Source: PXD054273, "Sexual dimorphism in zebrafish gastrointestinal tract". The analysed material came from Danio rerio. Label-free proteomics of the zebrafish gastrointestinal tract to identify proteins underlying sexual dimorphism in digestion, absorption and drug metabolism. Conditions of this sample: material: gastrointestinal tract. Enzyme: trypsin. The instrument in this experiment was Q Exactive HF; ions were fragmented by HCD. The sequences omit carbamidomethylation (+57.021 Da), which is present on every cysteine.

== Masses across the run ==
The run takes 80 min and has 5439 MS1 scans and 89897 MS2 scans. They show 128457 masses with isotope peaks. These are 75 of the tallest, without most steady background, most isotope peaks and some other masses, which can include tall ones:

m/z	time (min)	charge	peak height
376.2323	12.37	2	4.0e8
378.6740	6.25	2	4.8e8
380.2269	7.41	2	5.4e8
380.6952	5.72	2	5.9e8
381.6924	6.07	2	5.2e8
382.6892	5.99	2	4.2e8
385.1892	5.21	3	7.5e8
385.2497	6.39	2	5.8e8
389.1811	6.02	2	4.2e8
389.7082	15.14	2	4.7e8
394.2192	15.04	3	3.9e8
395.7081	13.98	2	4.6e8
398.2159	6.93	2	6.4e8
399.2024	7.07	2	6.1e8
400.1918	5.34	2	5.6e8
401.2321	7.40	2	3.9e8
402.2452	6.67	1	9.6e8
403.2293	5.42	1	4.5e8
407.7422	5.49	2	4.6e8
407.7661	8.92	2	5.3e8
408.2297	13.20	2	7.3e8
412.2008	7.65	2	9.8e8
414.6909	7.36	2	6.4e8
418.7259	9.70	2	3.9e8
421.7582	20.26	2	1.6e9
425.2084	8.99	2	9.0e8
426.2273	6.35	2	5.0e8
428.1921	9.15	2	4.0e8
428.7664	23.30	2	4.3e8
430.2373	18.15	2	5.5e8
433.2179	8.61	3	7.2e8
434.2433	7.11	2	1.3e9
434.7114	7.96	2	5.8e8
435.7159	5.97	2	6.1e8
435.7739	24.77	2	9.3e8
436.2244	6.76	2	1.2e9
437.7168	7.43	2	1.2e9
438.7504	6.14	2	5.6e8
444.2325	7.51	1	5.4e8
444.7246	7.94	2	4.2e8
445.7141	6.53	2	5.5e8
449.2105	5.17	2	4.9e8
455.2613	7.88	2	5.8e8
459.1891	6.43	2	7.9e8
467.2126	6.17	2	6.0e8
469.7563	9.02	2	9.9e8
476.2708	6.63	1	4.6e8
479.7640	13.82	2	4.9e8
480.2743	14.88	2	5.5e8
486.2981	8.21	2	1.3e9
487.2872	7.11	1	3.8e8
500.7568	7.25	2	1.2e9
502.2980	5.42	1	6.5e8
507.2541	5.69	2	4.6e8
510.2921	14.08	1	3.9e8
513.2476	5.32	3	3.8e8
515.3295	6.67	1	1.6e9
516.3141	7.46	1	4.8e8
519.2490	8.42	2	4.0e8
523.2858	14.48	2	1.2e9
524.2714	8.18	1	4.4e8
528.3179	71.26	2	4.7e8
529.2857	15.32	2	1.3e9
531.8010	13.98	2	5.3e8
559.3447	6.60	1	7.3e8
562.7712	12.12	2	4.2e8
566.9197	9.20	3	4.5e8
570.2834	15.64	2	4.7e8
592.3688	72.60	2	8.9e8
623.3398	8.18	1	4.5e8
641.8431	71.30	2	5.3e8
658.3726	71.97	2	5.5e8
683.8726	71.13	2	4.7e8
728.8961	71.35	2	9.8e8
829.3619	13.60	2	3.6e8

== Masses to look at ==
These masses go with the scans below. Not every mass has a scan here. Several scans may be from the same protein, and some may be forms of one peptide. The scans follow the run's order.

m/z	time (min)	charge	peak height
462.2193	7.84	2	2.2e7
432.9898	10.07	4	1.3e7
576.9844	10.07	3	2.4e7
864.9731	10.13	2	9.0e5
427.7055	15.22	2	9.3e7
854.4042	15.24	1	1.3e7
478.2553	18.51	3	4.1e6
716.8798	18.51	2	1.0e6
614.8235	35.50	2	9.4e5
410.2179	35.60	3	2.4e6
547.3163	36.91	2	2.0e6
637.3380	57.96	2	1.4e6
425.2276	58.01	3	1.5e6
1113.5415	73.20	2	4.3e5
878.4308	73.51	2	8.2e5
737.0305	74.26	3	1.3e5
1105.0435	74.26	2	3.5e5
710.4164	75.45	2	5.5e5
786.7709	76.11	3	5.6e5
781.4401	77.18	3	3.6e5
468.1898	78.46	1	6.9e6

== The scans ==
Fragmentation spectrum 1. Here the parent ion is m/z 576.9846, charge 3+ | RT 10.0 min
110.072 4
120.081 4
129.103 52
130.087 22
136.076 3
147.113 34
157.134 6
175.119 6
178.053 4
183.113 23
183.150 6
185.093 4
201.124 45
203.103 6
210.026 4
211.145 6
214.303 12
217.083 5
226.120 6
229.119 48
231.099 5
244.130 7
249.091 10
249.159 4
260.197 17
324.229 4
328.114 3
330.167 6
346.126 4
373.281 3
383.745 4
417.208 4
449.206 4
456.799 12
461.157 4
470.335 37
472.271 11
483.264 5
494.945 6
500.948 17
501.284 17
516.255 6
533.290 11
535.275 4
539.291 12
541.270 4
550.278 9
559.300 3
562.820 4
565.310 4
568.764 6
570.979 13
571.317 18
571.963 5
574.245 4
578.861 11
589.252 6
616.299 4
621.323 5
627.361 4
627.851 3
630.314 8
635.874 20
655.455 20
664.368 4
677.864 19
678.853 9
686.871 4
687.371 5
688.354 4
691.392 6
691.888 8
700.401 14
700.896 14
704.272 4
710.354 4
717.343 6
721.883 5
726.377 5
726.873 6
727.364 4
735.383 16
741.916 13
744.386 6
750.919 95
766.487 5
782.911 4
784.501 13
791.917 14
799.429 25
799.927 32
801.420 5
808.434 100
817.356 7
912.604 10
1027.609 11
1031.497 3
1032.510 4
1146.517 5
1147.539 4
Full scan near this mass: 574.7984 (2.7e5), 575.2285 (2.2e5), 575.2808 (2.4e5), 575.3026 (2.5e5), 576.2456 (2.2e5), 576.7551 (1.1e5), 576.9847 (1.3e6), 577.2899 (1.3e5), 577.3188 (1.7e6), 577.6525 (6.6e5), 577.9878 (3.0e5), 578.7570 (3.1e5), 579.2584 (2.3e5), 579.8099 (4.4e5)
Peak labels:
m/z 147.113: y1+ +K
m/z 260.197: y2+ +L
m/z 373.281: y3+ +L
m/z 470.335: y4+ +P
m/z 655.455: y6+ +GK
m/z 784.501: y7+ +E
m/z 912.604: y8+ +K
m/z 456.799: y8++
m/z 1027.609: y9+ +D
m/z 635.874: y11++ +DK
m/z 700.401: y12++ +E
m/z 750.919: y13++ +T
m/z 500.948: y13+++
m/z 808.434: y14++ +D
m/z 539.291: y14+++
m/z 229.119: b2+ +LD
m/z 330.167: b3+ +T
m/z 574.245: b5+ +ED
m/z 817.356: b7+ +KD
m/z 630.314: b11++
m/z 735.383: b13++ +PL
m/z 791.917: b14++ +L
m/z 129.103: y1-H2O+
m/z 130.087: y1-NH3+
m/z 766.487: y7-H2O+
m/z 383.745: y7-H2O++
m/z 627.361: y11-NH3++
m/z 691.392: y12-H2O++
m/z 691.888: y12-NH3++
m/z 741.916: y13-H2O++
m/z 799.429: y14-H2O++
m/z 799.927: y14-NH3++
m/z 726.377: b13-H2O++
m/z 726.873: b13-NH3++
m/z 782.911: b14-H2O++
m/z 201.124: a2+
m/z 570.979: precursor-H2O+++
m/z 571.317: precursor-NH3+++
m/z 183.150: internal PL-CO
m/z 203.103: internal TE-CO
m/z 211.145: internal PL
m/z 217.083: internal DT
m/z 231.099: internal TE
m/z 244.130: internal DK
m/z 324.229: internal PLL
m/z 328.114: internal DTE-H2O
m/z 346.126: internal DTE
m/z 461.157: internal DTED
m/z 501.284: y13+++ 13C
m/z 700.896: y12++ 13C
Top candidate: LDTEDKDKEGKPLLK
ID confidence: firm

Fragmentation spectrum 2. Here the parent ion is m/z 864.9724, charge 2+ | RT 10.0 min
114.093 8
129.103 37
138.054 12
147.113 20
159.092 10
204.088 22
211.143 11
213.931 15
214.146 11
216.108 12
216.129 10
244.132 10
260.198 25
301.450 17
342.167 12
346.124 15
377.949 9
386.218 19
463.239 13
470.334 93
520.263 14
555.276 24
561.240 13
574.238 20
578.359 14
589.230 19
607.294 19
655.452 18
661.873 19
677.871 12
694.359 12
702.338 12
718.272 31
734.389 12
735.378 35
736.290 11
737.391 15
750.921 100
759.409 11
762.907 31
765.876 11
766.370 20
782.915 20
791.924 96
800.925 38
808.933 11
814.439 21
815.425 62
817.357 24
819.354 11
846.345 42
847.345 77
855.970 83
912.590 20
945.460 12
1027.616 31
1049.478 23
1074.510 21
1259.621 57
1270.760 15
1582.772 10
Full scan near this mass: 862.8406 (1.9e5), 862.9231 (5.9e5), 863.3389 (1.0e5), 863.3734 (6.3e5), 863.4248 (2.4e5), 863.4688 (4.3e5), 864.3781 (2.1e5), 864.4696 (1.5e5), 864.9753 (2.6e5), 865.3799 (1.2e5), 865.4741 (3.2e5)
The same neutral mass as scan 1, in a different charge state and at about the same time. The peaks in common include scan 1's b14++, y1+, y2+, y4+, y6+, y8+, y9+ and y13++.
Peak labels:
m/z 147.113: y1+ +K
m/z 260.198: y2+ +L
m/z 470.334: y4+ +PL
m/z 655.452: y6+ +GK
m/z 912.590: y8+ +KE
m/z 1027.616: y9+ +D
m/z 578.359: y10++ +K
m/z 1270.760: y11+ +D
m/z 750.921: y13++ +TE
m/z 574.238: b5+
m/z 702.338: b6+ +K
m/z 817.357: b7+ +D
m/z 945.460: b8+ +K
m/z 1074.510: b9+ +E
m/z 1259.621: b11+ +GK
m/z 735.378: b13++ +PL
m/z 791.924: b14++ +L
m/z 129.103: y1-H2O+
m/z 782.915: b14-H2O++
m/z 855.970: precursor-H2O++
m/z 211.143: internal PL
m/z 244.132: internal DK
m/z 346.124: internal DTE
Top candidate: LDTEDKDKEGKPLLK
ID confidence: firm

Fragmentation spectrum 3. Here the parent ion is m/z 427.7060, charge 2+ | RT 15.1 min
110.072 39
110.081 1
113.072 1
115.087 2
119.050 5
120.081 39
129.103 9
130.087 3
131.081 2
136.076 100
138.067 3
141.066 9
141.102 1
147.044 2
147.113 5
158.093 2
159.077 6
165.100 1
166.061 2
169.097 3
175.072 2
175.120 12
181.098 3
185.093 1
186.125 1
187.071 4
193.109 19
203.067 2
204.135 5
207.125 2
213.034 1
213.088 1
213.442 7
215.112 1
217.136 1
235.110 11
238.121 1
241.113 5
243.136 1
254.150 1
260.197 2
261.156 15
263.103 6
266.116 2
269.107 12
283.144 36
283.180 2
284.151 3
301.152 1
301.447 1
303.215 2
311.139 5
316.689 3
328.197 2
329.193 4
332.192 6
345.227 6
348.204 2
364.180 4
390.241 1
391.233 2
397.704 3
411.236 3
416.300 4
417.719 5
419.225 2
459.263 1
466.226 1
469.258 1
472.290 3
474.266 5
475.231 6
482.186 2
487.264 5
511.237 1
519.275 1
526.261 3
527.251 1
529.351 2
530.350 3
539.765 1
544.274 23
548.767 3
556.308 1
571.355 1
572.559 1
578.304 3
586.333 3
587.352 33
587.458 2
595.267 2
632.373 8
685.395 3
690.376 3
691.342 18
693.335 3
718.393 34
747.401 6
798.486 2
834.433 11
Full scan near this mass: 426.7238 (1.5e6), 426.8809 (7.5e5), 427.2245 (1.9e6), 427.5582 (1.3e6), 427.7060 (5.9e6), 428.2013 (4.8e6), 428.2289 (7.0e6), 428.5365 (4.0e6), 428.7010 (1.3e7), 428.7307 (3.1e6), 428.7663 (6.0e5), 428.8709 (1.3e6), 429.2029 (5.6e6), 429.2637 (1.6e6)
Peak labels:
m/z 147.113: y1+ +K
m/z 204.135: y2+ +G
m/z 261.156: y3+ +G
m/z 332.192: y4+ +A
m/z 544.274: y6+ +DP
m/z 691.342: y7+ +F
m/z 311.139: b2+ +YF
m/z 129.103: y1-H2O+
m/z 130.087: y1-NH3+
m/z 186.125: y2-H2O+
m/z 526.261: y6-H2O+
m/z 527.251: y6-NH3+
m/z 283.144: a2+
m/z 141.102: internal PA-CO
m/z 169.097: internal PA
m/z 185.093: internal DP-CO
m/z 213.088: internal DP
m/z 235.110: internal FD-CO
m/z 263.103: internal FD
m/z 120.081: imm(F)
m/z 136.076: imm(Y)
Top candidate: YFDPAGGK
ID confidence: firm

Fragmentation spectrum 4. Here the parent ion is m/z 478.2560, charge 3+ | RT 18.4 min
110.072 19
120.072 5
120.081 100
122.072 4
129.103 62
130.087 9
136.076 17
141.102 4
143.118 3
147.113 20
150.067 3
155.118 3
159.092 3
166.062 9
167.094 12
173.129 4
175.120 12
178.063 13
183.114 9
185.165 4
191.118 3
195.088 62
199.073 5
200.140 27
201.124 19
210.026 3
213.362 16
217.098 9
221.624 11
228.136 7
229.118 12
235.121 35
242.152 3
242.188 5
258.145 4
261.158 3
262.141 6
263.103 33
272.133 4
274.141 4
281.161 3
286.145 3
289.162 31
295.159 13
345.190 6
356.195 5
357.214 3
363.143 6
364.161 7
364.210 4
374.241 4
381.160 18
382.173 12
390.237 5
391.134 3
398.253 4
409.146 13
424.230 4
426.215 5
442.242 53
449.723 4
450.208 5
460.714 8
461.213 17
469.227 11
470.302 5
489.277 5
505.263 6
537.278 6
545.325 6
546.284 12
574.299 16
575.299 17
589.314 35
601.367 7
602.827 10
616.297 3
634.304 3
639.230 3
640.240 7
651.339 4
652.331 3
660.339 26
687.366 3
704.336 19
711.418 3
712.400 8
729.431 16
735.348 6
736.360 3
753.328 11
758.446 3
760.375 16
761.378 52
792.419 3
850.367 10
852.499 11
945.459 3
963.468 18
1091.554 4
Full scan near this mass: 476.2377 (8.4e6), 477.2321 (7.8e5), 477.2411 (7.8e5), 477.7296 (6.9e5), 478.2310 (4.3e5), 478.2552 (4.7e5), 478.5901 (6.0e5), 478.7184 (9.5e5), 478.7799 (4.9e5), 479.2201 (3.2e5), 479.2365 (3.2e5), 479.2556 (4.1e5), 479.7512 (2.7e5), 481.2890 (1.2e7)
Peak labels:
m/z 147.113: y1+ +K
m/z 262.141: y2+ +D
m/z 390.237: y3+ +K
m/z 505.263: y4+ +D
m/z 634.304: y5+ +E
m/z 735.348: y6+ +T
m/z 850.367: y7+ +D
m/z 963.468: y8+ +L
m/z 1091.554: y9+ +K
m/z 546.284: y9++
m/z 602.827: y10++ +I
m/z 660.339: y11++ +D
m/z 229.118: b2+ +LD
m/z 470.302: b4+ +IK
m/z 129.103: y1-H2O+
m/z 130.087: y1-NH3+
m/z 616.297: y5-H2O+
m/z 945.459: y8-H2O+
m/z 537.278: y9-H2O++
m/z 651.339: y11-H2O++
m/z 201.124: a2+
Top candidate: LDIKLDTEDKDK
ID confidence: firm

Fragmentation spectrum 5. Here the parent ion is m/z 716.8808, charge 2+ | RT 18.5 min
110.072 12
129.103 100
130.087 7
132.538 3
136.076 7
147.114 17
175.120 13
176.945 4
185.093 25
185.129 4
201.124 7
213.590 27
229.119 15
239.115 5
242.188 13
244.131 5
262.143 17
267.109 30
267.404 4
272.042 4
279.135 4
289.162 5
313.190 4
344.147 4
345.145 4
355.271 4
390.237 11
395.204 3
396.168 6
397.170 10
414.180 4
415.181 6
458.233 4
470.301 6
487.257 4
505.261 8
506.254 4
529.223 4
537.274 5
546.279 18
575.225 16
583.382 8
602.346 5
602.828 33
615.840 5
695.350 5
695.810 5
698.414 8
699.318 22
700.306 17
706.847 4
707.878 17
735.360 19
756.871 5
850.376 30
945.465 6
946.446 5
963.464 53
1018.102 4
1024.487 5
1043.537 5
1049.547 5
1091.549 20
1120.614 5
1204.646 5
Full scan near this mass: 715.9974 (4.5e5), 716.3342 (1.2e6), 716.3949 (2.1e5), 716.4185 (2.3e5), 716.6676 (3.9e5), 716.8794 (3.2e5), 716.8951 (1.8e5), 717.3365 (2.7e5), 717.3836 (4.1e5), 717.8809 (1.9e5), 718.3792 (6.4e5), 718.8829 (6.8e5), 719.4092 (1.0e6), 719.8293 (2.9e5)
Same neutral mass as scan 4, at another charge and at about the same time. Recurring here: scan 4's y3+, y4+, y6+, y7+, y8+, y9+, y9++ and y10++.
Peak labels:
m/z 147.114: y1+ +K
m/z 262.143: y2+ +D
m/z 390.237: y3+ +K
m/z 505.261: y4+ +D
m/z 735.360: y6+ +TE
m/z 850.376: y7+ +D
m/z 963.464: y8+ +L
m/z 1091.549: y9+ +K
m/z 546.279: y9++
m/z 1204.646: y10+ +I
m/z 602.828: y10++
m/z 229.119: b2+ +LD
m/z 470.301: b4+ +IK
m/z 583.382: b5+ +L
m/z 698.414: b6+ +D
m/z 1043.537: b9+ +TED
m/z 129.103: y1-H2O+
m/z 130.087: y1-NH3+
m/z 244.131: y2-H2O+
m/z 487.257: y4-H2O+
m/z 945.465: y8-H2O+
m/z 946.446: y8-NH3+
m/z 537.274: y9-H2O++
m/z 201.124: a2+
m/z 707.878: precursor-H2O++
m/z 242.188: internal IK
m/z 355.271: internal IKL
Top candidate: LDIKLDTEDKDK
ID confidence: firm

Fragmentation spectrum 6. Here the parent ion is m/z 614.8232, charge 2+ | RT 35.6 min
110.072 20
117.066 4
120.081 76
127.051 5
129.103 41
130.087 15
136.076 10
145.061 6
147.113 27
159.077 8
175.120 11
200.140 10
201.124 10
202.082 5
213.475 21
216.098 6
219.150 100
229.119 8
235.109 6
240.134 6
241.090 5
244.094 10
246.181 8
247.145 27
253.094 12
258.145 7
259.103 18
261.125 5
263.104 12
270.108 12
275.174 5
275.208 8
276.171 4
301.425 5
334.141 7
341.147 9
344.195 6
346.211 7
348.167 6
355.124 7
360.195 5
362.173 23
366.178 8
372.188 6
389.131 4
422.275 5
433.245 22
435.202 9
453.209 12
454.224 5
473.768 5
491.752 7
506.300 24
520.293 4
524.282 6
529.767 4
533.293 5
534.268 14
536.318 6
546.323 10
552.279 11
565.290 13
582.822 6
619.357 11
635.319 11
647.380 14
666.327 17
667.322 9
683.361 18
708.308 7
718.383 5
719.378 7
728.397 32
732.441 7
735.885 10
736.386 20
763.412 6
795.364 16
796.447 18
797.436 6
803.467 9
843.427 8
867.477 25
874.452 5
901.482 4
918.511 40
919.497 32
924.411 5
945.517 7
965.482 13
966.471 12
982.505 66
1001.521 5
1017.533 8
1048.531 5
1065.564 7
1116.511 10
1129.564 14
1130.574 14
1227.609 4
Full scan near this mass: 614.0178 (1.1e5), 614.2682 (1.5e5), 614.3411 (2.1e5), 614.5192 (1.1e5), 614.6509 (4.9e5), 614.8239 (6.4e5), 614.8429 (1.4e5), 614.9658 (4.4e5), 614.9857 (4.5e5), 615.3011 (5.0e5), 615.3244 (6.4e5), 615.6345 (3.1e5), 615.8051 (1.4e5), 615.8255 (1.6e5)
Peak labels:
m/z 147.113: y1+ +K
m/z 275.208: y2+ +K
m/z 422.275: y3+ +F
m/z 536.318: y4+ +N
m/z 683.361: y5+ +M(+15.99)
m/z 796.447: y6+ +I
m/z 867.477: y7+ +A
m/z 982.505: y8+ +D
m/z 491.752: y8++
m/z 1129.564: y9+ +F
m/z 565.290: y9++
m/z 247.145: b2+ +VF
m/z 362.173: b3+ +D
m/z 129.103: y1-H2O+
m/z 130.087: y1-NH3+
m/z 619.357: y5-CH4SO+
m/z 666.327: y5-NH3+
m/z 732.441: y6-CH4SO+
m/z 918.511: y8-CH4SO+
m/z 965.482: y8-NH3+
m/z 533.293: y9-CH4SO++
m/z 219.150: a2+
m/z 582.822: precursor-CH4SO++
m/z 334.141: internal FDA
m/z 120.081: imm(F)
m/z 1130.574: y9+ 13C
Top candidate: VFDAIM(+15.99)NFKK
ID confidence: firm
Likely also present: HDLSVNEEGSQTISAQK, charge 3, m/z 614.97; its peaks: b2+ 253.094, y2+ 275.174, y3+ 346.211, b3+ 366.178, b4+ 453.209, y5+ 546.323, b5+ 552.279, b7+ 795.364, b8+ 924.411, y10+ 1048.531

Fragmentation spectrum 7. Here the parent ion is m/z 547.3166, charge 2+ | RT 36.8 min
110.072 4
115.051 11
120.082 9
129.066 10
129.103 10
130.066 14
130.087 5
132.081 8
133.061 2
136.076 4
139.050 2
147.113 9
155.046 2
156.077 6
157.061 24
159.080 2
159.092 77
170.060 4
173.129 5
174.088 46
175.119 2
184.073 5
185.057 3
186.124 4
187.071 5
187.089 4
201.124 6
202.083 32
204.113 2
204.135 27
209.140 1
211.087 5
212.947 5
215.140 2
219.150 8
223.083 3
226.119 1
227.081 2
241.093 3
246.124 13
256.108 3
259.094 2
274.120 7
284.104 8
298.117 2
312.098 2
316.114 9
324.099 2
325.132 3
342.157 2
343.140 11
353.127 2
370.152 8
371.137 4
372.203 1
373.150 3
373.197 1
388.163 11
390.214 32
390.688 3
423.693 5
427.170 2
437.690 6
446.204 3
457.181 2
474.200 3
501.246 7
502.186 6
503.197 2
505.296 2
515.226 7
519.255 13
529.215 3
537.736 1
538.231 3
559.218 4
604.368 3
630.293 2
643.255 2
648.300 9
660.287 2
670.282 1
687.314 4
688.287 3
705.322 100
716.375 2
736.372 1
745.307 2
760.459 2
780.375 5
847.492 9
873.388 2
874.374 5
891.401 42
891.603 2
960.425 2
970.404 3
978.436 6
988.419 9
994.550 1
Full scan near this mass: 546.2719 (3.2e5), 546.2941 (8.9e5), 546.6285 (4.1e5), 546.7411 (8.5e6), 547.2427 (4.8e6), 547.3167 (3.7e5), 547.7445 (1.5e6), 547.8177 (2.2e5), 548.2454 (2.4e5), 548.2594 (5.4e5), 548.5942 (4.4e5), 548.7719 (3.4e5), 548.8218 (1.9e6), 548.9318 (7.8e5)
Peak labels:
m/z 147.113: y1+ +K
m/z 505.296: y5+
m/z 604.368: y6+ +V
m/z 760.459: y8+ +GV
m/z 847.492: y9+ +S
m/z 994.550: y10+ +F
m/z 129.103: y1-H2O+
m/z 130.087: y1-NH3+
m/z 219.150: a2+
m/z 120.082: imm(F)
Top candidate: VFSGVVSTGLK
ID confidence: good

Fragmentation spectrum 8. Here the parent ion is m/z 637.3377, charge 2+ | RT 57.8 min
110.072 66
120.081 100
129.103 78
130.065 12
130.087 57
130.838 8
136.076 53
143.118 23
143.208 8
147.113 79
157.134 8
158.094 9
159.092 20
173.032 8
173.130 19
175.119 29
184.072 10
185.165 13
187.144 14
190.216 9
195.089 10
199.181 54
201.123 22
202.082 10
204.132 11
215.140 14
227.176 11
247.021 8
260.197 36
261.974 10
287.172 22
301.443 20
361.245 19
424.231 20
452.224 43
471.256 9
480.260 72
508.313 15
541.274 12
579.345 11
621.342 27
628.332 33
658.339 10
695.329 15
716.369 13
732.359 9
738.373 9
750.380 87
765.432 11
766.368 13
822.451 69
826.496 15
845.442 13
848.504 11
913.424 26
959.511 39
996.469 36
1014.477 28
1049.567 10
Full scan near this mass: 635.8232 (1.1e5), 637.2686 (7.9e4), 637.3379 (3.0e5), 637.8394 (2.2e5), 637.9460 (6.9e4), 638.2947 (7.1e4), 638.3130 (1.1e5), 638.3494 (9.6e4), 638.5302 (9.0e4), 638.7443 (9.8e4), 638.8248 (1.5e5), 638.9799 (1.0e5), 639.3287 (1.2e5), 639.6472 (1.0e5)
Peak labels:
m/z 147.113: y1+ +K
m/z 260.197: y2+ +L
m/z 361.245: y3+ +T
m/z 508.313: y4+ +F
m/z 579.345: y5+ +A
m/z 765.432: y6+ +W
m/z 822.451: y7+ +G
m/z 959.511: y8+ +H
m/z 480.260: y8++
m/z 202.082: b3+ +GSG
m/z 452.224: b5+ +LH
m/z 695.329: b7+ +GW
m/z 766.368: b8+ +A
m/z 913.424: b9+ +F
m/z 1014.477: b10+ +T
m/z 129.103: y1-H2O+
m/z 130.087: y1-NH3+
m/z 471.256: y8-H2O++
m/z 184.072: b3-H2O+
m/z 996.469: b10-H2O+
m/z 424.231: a5+
m/z 738.373: a8+
m/z 628.332: precursor-H2O++
m/z 187.144: internal TL-CO
m/z 195.089: internal HG
m/z 215.140: internal TL
m/z 110.072: imm(H)
m/z 120.081: imm(F)
m/z 159.092: imm(W)
Top candidate: GSGLHGWAFTLK
ID confidence: firm

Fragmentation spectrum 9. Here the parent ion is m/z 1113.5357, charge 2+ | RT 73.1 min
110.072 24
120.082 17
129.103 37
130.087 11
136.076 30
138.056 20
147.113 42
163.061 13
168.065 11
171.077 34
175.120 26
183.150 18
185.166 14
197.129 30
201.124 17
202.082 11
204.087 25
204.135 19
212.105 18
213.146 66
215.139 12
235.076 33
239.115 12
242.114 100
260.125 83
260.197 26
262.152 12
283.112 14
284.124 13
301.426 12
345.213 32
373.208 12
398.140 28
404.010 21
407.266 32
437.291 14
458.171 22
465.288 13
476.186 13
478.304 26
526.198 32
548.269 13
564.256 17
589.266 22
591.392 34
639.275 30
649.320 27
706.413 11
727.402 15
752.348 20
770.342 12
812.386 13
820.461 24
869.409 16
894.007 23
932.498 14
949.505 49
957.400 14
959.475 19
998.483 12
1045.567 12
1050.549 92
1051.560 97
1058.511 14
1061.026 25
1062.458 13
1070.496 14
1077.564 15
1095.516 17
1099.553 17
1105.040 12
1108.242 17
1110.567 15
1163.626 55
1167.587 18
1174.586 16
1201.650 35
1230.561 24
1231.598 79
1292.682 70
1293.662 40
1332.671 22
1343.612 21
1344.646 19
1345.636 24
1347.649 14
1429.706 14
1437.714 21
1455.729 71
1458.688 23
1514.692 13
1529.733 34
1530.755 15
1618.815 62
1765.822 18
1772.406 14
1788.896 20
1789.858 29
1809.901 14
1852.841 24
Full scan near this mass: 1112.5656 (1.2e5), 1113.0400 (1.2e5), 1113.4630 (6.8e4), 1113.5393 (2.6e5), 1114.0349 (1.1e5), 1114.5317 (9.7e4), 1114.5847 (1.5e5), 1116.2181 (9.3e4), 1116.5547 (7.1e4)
Peak labels:
m/z 147.113: y1+ +K
m/z 260.197: y2+ +I
m/z 407.266: y3+ +F
m/z 478.304: y4+ +A
m/z 591.392: y5+ +L
m/z 706.413: y6+ +D
m/z 820.461: y7+ +N
m/z 949.505: y8+ +E
m/z 1050.549: y9+ +T
m/z 1163.626: y10+ +L
m/z 1292.682: y11+ +E
m/z 1455.729: y12+ +Y
m/z 1618.815: y13+ +Y
m/z 1765.822: y14+ +M(+15.99)
m/z 1852.841: y15+ +S
m/z 260.125: b3+ +STA
m/z 373.208: b4+ +I
m/z 770.342: b7+ +SM(+15.99)Y
m/z 1062.458: b9+ +YE
m/z 129.103: y1-H2O+
m/z 130.087: y1-NH3+
m/z 1437.714: y12-H2O+
m/z 1061.026: y18-NH3++
m/z 171.077: b2-H2O+
m/z 242.114: b3-H2O+
m/z 589.266: b6-H2O+
m/z 869.409: b8-CH4SO+
m/z 345.213: a4+
m/z 398.140: internal SM(+15.99)Y
m/z 120.082: imm(F)
m/z 136.076: imm(Y)
m/z 1051.560: y9+ 13C
Top candidate: STAISM(+15.99)YYELTENDLAFIK isolated at M+1
ID confidence: firm

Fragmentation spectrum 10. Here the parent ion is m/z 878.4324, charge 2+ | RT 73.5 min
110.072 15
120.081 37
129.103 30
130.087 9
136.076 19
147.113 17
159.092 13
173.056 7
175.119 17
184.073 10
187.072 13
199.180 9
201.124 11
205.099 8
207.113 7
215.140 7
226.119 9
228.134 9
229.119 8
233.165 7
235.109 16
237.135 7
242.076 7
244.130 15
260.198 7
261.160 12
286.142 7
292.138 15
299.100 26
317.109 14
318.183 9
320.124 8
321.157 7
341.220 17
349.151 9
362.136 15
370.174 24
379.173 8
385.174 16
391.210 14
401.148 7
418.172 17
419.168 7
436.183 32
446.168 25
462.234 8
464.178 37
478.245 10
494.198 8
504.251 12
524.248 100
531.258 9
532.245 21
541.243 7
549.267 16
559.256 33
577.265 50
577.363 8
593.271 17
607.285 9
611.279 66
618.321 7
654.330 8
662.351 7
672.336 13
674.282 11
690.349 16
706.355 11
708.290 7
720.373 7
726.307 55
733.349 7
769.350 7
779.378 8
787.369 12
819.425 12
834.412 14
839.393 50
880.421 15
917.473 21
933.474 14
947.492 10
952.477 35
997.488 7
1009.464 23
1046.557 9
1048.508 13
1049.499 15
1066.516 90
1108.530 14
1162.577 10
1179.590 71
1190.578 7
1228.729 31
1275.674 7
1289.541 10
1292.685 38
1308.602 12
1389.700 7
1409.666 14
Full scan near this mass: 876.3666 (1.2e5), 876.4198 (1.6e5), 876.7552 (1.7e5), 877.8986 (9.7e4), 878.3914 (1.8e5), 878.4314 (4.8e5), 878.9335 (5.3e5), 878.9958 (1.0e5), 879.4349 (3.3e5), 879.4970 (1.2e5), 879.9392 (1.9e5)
Peak labels:
m/z 370.174: y3+ +HVD
m/z 524.248: y5+ +PG
m/z 611.279: y6+ +S
m/z 726.307: y7+ +D
m/z 839.393: y8+ +I
m/z 952.477: y9+ +L
m/z 1066.516: y10+ +N
m/z 1179.590: y11+ +I
m/z 1292.685: y12+ +L
m/z 720.373: y13++ +F
m/z 173.056: b2+ +DG
m/z 317.109: b4+ +SG
m/z 464.178: b5+ +F
m/z 577.265: b6+ +L
m/z 690.349: b7+ +I
m/z 917.473: b9+ +NL
m/z 593.271: y6-H2O+
m/z 708.290: y7-H2O+
m/z 1048.508: y10-H2O+
m/z 1049.499: y10-NH3+
m/z 1162.577: y11-NH3+
m/z 1275.674: y12-NH3+
m/z 242.076: b3-H2O+
m/z 299.100: b4-H2O+
m/z 446.168: b5-H2O+
m/z 559.256: b6-H2O+
m/z 672.336: b7-H2O+
m/z 787.369: b8-NH3+
m/z 436.183: a5+
m/z 549.267: a6+
m/z 662.351: a7+
m/z 201.124: internal ID-CO
m/z 205.099: internal GF
m/z 228.134: internal IN
m/z 229.119: internal ID
m/z 233.165: internal FL-CO
m/z 237.135: internal HV
m/z 261.160: internal FL
m/z 318.183: internal GFL
m/z 341.220: internal LIN
m/z 349.151: internal GSGF
m/z 379.173: internal SPGH
m/z 391.210: internal PGHV
m/z 110.072: imm(H)
m/z 120.081: imm(F)
Top candidate: DGSGFLINLIDSPGHVD
ID confidence: good

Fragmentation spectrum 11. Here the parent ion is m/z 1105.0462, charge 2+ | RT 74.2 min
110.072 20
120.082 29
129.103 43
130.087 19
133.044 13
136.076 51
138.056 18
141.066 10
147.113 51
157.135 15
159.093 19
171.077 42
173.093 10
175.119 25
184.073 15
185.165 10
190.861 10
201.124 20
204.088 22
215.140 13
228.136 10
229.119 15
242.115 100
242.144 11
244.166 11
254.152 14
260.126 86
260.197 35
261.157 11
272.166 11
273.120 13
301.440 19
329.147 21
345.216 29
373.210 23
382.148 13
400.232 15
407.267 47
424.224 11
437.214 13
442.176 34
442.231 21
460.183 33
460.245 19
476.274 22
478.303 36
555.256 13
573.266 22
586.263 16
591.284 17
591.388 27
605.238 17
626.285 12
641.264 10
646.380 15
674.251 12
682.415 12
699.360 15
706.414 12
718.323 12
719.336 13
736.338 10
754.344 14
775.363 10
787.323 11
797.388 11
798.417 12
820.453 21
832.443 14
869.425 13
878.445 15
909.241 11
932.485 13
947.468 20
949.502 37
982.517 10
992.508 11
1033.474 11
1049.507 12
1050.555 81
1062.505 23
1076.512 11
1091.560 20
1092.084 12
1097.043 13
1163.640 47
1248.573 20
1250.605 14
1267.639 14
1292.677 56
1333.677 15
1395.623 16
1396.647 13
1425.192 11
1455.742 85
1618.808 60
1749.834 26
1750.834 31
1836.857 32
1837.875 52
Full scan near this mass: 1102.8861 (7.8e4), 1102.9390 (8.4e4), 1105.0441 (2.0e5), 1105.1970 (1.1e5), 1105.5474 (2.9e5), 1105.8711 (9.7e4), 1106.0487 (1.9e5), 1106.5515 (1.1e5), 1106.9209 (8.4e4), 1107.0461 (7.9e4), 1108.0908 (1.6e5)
Peak labels:
m/z 147.113: y1+ +K
m/z 260.197: y2+ +I
m/z 407.267: y3+ +F
m/z 478.303: y4+ +A
m/z 591.388: y5+ +L
m/z 706.414: y6+ +D
m/z 820.453: y7+ +N
m/z 949.502: y8+ +E
m/z 1050.555: y9+ +T
m/z 1163.640: y10+ +L
m/z 1292.677: y11+ +E
m/z 1455.742: y12+ +Y
m/z 1618.808: y13+ +Y
m/z 1749.834: y14+ +M
m/z 1836.857: y15+ +S
m/z 260.126: b3+ +STA
m/z 373.210: b4+ +I
m/z 460.245: b5+ +S
m/z 591.284: b6+ +M
m/z 754.344: b7+ +Y
m/z 129.103: y1-H2O+
m/z 130.087: y1-NH3+
m/z 932.485: y8-NH3+
m/z 171.077: b2-H2O+
m/z 242.115: b3-H2O+
m/z 442.231: b5-H2O+
m/z 573.266: b6-H2O+
m/z 736.338: b7-H2O+
m/z 345.216: a4+
m/z 173.093: internal TA
m/z 201.124: internal IS
m/z 215.140: internal LT
m/z 229.119: internal DL
m/z 120.082: imm(F)
m/z 136.076: imm(Y)
m/z 1750.834: y14+ 13C
m/z 1837.875: y15+ 13C
Top candidate: STAISMYYELTENDLAFIK
ID confidence: firm

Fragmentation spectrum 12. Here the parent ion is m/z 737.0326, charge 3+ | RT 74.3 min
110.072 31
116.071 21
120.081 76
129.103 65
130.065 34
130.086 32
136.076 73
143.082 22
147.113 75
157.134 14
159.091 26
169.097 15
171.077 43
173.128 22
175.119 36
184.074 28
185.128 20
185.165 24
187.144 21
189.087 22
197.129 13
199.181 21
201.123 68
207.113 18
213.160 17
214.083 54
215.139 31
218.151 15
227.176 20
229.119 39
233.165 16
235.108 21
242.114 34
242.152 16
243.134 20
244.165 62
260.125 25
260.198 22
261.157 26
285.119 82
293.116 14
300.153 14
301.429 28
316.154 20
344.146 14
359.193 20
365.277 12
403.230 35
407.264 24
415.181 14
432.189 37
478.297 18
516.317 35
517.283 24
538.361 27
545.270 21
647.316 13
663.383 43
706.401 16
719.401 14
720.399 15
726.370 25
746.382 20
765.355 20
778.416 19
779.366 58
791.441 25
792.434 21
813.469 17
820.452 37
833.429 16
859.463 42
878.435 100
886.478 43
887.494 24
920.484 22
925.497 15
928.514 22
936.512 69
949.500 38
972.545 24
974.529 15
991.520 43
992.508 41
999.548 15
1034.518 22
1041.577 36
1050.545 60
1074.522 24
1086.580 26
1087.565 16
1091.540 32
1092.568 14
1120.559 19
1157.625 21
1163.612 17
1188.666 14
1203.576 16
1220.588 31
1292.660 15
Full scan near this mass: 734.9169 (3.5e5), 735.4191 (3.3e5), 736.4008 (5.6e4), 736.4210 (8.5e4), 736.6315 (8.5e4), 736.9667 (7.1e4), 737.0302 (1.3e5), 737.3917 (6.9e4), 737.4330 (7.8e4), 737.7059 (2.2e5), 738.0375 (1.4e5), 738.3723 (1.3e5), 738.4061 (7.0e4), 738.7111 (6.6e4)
The same neutral mass as scan 11, at another charge and at about the same time. Recurring here: that scan's y2+, y3+, y4+, y6+, y7+, y8+, y9+ and y11+.
Peak labels:
m/z 147.113: y1+ +K
m/z 260.198: y2+ +I
m/z 407.264: y3+ +F
m/z 478.297: y4+ +A
m/z 706.401: y6+ +DL
m/z 820.452: y7+ +N
m/z 949.500: y8+ +E
m/z 1050.545: y9+ +T
m/z 1163.612: y10+ +L
m/z 1292.660: y11+ +E
m/z 189.087: b2+ +ST
m/z 260.125: b3+ +A
m/z 129.103: y1-H2O+
m/z 130.086: y1-NH3+
m/z 171.077: b2-H2O+
m/z 242.114: b3-H2O+
m/z 120.081: imm(F)
m/z 136.076: imm(Y)
Top candidate: STAISMYYELTENDLAFIK
ID confidence: firm
Likely also present: LGEHNIDVLEGNEQFINAAK, charge 3, m/z 737.70; its peaks: y2+ 218.151, b3+ 300.153, y4+ 403.230, y5+ 516.317, y6+ 663.383, b7+ 779.366, y7+ 791.441, b8+ 878.435, y8+ 920.484, b9+ 991.520, y9+ 1034.518, y10+ 1091.540, b10+ 1120.559, y11+ 1220.588

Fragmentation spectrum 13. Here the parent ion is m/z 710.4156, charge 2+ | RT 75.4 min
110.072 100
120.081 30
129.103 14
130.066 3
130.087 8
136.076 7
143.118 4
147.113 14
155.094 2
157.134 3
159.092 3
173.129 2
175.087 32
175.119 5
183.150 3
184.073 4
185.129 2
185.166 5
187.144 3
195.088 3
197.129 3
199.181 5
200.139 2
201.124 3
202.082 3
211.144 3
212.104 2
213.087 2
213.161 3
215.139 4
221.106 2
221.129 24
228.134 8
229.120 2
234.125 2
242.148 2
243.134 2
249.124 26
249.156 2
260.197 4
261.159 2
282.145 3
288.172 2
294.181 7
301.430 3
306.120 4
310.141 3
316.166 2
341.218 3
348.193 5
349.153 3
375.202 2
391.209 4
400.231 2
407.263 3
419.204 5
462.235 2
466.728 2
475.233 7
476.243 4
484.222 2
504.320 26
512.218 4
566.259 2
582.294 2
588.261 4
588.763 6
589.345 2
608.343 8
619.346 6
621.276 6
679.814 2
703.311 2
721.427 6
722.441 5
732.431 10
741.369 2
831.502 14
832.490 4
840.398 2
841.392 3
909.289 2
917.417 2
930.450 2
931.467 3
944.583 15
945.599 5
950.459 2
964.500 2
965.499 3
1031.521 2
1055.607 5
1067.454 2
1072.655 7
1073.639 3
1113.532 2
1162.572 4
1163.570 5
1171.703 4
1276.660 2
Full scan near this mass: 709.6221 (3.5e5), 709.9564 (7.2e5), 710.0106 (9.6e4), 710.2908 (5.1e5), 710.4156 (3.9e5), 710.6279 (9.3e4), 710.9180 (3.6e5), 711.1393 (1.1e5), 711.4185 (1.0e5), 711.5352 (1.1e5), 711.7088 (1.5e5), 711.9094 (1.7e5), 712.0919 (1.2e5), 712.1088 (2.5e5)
Peak labels:
m/z 147.113: y1+ +K
m/z 294.181: y2+ +F
m/z 407.263: y3+ +I
m/z 504.320: y4+ +P
m/z 619.346: y5+ +D
m/z 732.431: y6+ +L
m/z 831.502: y7+ +V
m/z 944.583: y8+ +L
m/z 1072.655: y9+ +Q
m/z 1171.703: y10+ +V
m/z 249.124: b2+ +TF
m/z 348.193: b3+ +V
m/z 129.103: y1-H2O+
m/z 130.087: y1-NH3+
m/z 1055.607: y9-NH3+
m/z 221.129: a2+
m/z 341.218: internal VQL
m/z 375.202: internal FVQ
m/z 120.081: imm(F)
Top candidate: TFVQLVLDPIFK
ID confidence: firm

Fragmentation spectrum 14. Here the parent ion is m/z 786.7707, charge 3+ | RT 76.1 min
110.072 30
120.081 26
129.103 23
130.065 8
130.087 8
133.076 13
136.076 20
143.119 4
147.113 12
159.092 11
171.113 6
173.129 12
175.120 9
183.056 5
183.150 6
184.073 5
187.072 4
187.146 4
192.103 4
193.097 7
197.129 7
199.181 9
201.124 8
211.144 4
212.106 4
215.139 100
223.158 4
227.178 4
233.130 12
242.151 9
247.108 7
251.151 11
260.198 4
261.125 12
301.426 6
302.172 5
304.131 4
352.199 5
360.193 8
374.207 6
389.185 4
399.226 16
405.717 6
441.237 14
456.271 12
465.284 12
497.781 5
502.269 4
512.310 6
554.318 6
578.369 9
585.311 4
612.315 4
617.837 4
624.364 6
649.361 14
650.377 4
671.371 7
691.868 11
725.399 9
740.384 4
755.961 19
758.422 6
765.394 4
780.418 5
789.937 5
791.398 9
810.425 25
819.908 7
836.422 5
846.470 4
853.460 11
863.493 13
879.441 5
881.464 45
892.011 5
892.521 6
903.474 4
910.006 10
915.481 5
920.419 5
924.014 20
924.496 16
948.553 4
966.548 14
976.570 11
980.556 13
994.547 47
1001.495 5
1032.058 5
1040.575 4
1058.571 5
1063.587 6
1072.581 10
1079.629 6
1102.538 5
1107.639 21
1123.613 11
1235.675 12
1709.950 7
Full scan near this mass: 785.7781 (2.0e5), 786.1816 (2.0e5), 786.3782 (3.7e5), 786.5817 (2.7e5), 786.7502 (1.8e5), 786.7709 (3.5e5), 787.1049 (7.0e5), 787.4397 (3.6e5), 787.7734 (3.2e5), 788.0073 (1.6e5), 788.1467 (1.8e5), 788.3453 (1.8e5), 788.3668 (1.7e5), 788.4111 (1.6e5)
Peak labels:
m/z 215.139: y2+ +PV
m/z 302.172: y3+ +S
m/z 399.226: y4+ +P
m/z 512.310: y5+ +L
m/z 649.361: y6+ +H
m/z 863.493: y8+ +TI
m/z 976.570: y9+ +I
m/z 1123.613: y10+ +M(+15.99)
m/z 456.271: b3+ +RWL
m/z 624.364: b5+ +PA
m/z 810.425: b7+ +GE
m/z 405.717: b7++
m/z 881.464: b8+ +A
m/z 441.237: b8++
m/z 994.547: b9+ +L
m/z 497.781: b9++
m/z 1107.639: b10+ +L
m/z 554.318: b10++
m/z 1235.675: b11+ +Q
m/z 691.868: b12++ +M(+15.99)
m/z 1709.950: b15+ +ITI
m/z 924.014: b16++ +H
m/z 980.556: b17++ +L
m/z 1072.581: b19++ +PS
m/z 197.129: y2-H2O+
m/z 617.837: y11-NH3++
m/z 789.937: b14-H2O++
m/z 846.470: b15-H2O++
m/z 915.481: b16-NH3++
m/z 1063.587: b19-H2O++
m/z 966.548: a9+
m/z 183.150: internal LP-CO
m/z 187.072: internal GE
m/z 199.181: internal LL-CO
m/z 211.144: internal LP
m/z 223.158: internal IH-CO
m/z 227.178: internal LL
m/z 242.151: internal LQ
m/z 251.151: internal IH
m/z 352.199: internal TIH
m/z 389.185: internal LQM(+15.99)
m/z 465.284: internal ITIH
m/z 502.269: internal LLQM(+15.99)
m/z 110.072: imm(H)
m/z 159.092: imm(W)
Top candidate: RWLPAGEALLQM(+15.99)ITIHLPSPV
ID confidence: firm

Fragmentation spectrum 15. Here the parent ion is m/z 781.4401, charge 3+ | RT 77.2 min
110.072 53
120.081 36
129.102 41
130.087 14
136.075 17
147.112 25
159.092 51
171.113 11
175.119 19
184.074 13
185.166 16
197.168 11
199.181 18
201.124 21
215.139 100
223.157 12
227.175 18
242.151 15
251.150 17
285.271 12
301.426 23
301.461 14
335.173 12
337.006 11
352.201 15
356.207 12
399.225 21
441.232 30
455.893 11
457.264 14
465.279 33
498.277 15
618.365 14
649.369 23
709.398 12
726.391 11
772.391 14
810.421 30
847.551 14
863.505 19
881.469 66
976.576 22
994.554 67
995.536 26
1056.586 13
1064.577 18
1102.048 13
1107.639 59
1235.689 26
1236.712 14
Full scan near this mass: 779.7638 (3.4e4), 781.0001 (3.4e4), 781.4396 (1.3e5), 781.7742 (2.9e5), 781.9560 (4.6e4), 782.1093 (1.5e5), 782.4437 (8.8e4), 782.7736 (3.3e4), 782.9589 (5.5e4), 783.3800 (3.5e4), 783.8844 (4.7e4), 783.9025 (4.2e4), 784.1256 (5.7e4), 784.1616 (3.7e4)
Relative to scan 14, the neutral mass is about 15.99 Da lighter. The peaks in common include scan 14's b9+, b10+, b11+, y2+, y4+, y6+, y8+ and y9+. Shifted by that mass, divided by the ion's charge: scan 14's b19++ to 1064.577.
Peak labels:
m/z 215.139: y2+ +PV
m/z 399.225: y4+ +PS
m/z 649.369: y6+ +HL
m/z 863.505: y8+ +TI
m/z 976.576: y9+ +I
m/z 810.421: b7+
m/z 881.469: b8+ +A
m/z 441.232: b8++
m/z 994.554: b9+ +L
m/z 1107.639: b10+ +L
m/z 1235.689: b11+ +Q
m/z 1064.577: b19++
m/z 199.181: internal LL-CO
m/z 223.157: internal IH-CO
m/z 227.175: internal LL
m/z 242.151: internal LQ
m/z 251.150: internal IH
m/z 352.201: internal TIH
m/z 110.072: imm(H)
m/z 159.092: imm(W)
Top candidate: RWLPAGEALLQMITIHLPSPV
ID confidence: firm

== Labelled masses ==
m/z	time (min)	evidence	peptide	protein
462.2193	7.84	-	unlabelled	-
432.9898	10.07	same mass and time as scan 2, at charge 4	LDTEDKDKEGKPLLK	eef2b
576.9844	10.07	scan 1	LDTEDKDKEGKPLLK	eef2b
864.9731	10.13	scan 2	LDTEDKDKEGKPLLK	eef2b
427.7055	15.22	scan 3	YFDPAGGK	eef2b
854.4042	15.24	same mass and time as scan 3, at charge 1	YFDPAGGK	eef2b
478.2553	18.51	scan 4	LDIKLDTEDKDK	eef2b
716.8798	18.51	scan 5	LDIKLDTEDKDK	eef2b
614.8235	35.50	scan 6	VFDAIM(+15.99)NFKK	eef2b
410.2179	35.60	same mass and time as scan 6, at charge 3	VFDAIM(+15.99)NFKK	eef2b
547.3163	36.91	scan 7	VFSGVVSTGLK	eef2b
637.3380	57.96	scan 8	GSGLHGWAFTLK	eef2b
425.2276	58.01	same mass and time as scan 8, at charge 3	GSGLHGWAFTLK	eef2b
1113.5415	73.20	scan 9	STAISM(+15.99)YYELTENDLAFIK isolated at M+1	eef2b
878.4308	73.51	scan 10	DGSGFLINLIDSPGHVD	eef2b
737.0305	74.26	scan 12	STAISMYYELTENDLAFIK	eef2b
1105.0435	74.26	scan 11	STAISMYYELTENDLAFIK	eef2b
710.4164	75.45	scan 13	TFVQLVLDPIFK	a variant or close relative of eef2b
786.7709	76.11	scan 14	RWLPAGEALLQM(+15.99)ITIHLPSPV	eef2b
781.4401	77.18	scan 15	RWLPAGEALLQMITIHLPSPV	eef2b
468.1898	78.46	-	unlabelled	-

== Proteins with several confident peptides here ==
- Scans 1, 2, 3, 4, 5, 6, 7, 8, 9, 10, 11, 12, 13, 14 and 15: 10 peptides of Elongation factor 2b (eef2b, Q6P3J5) or of its close relatives.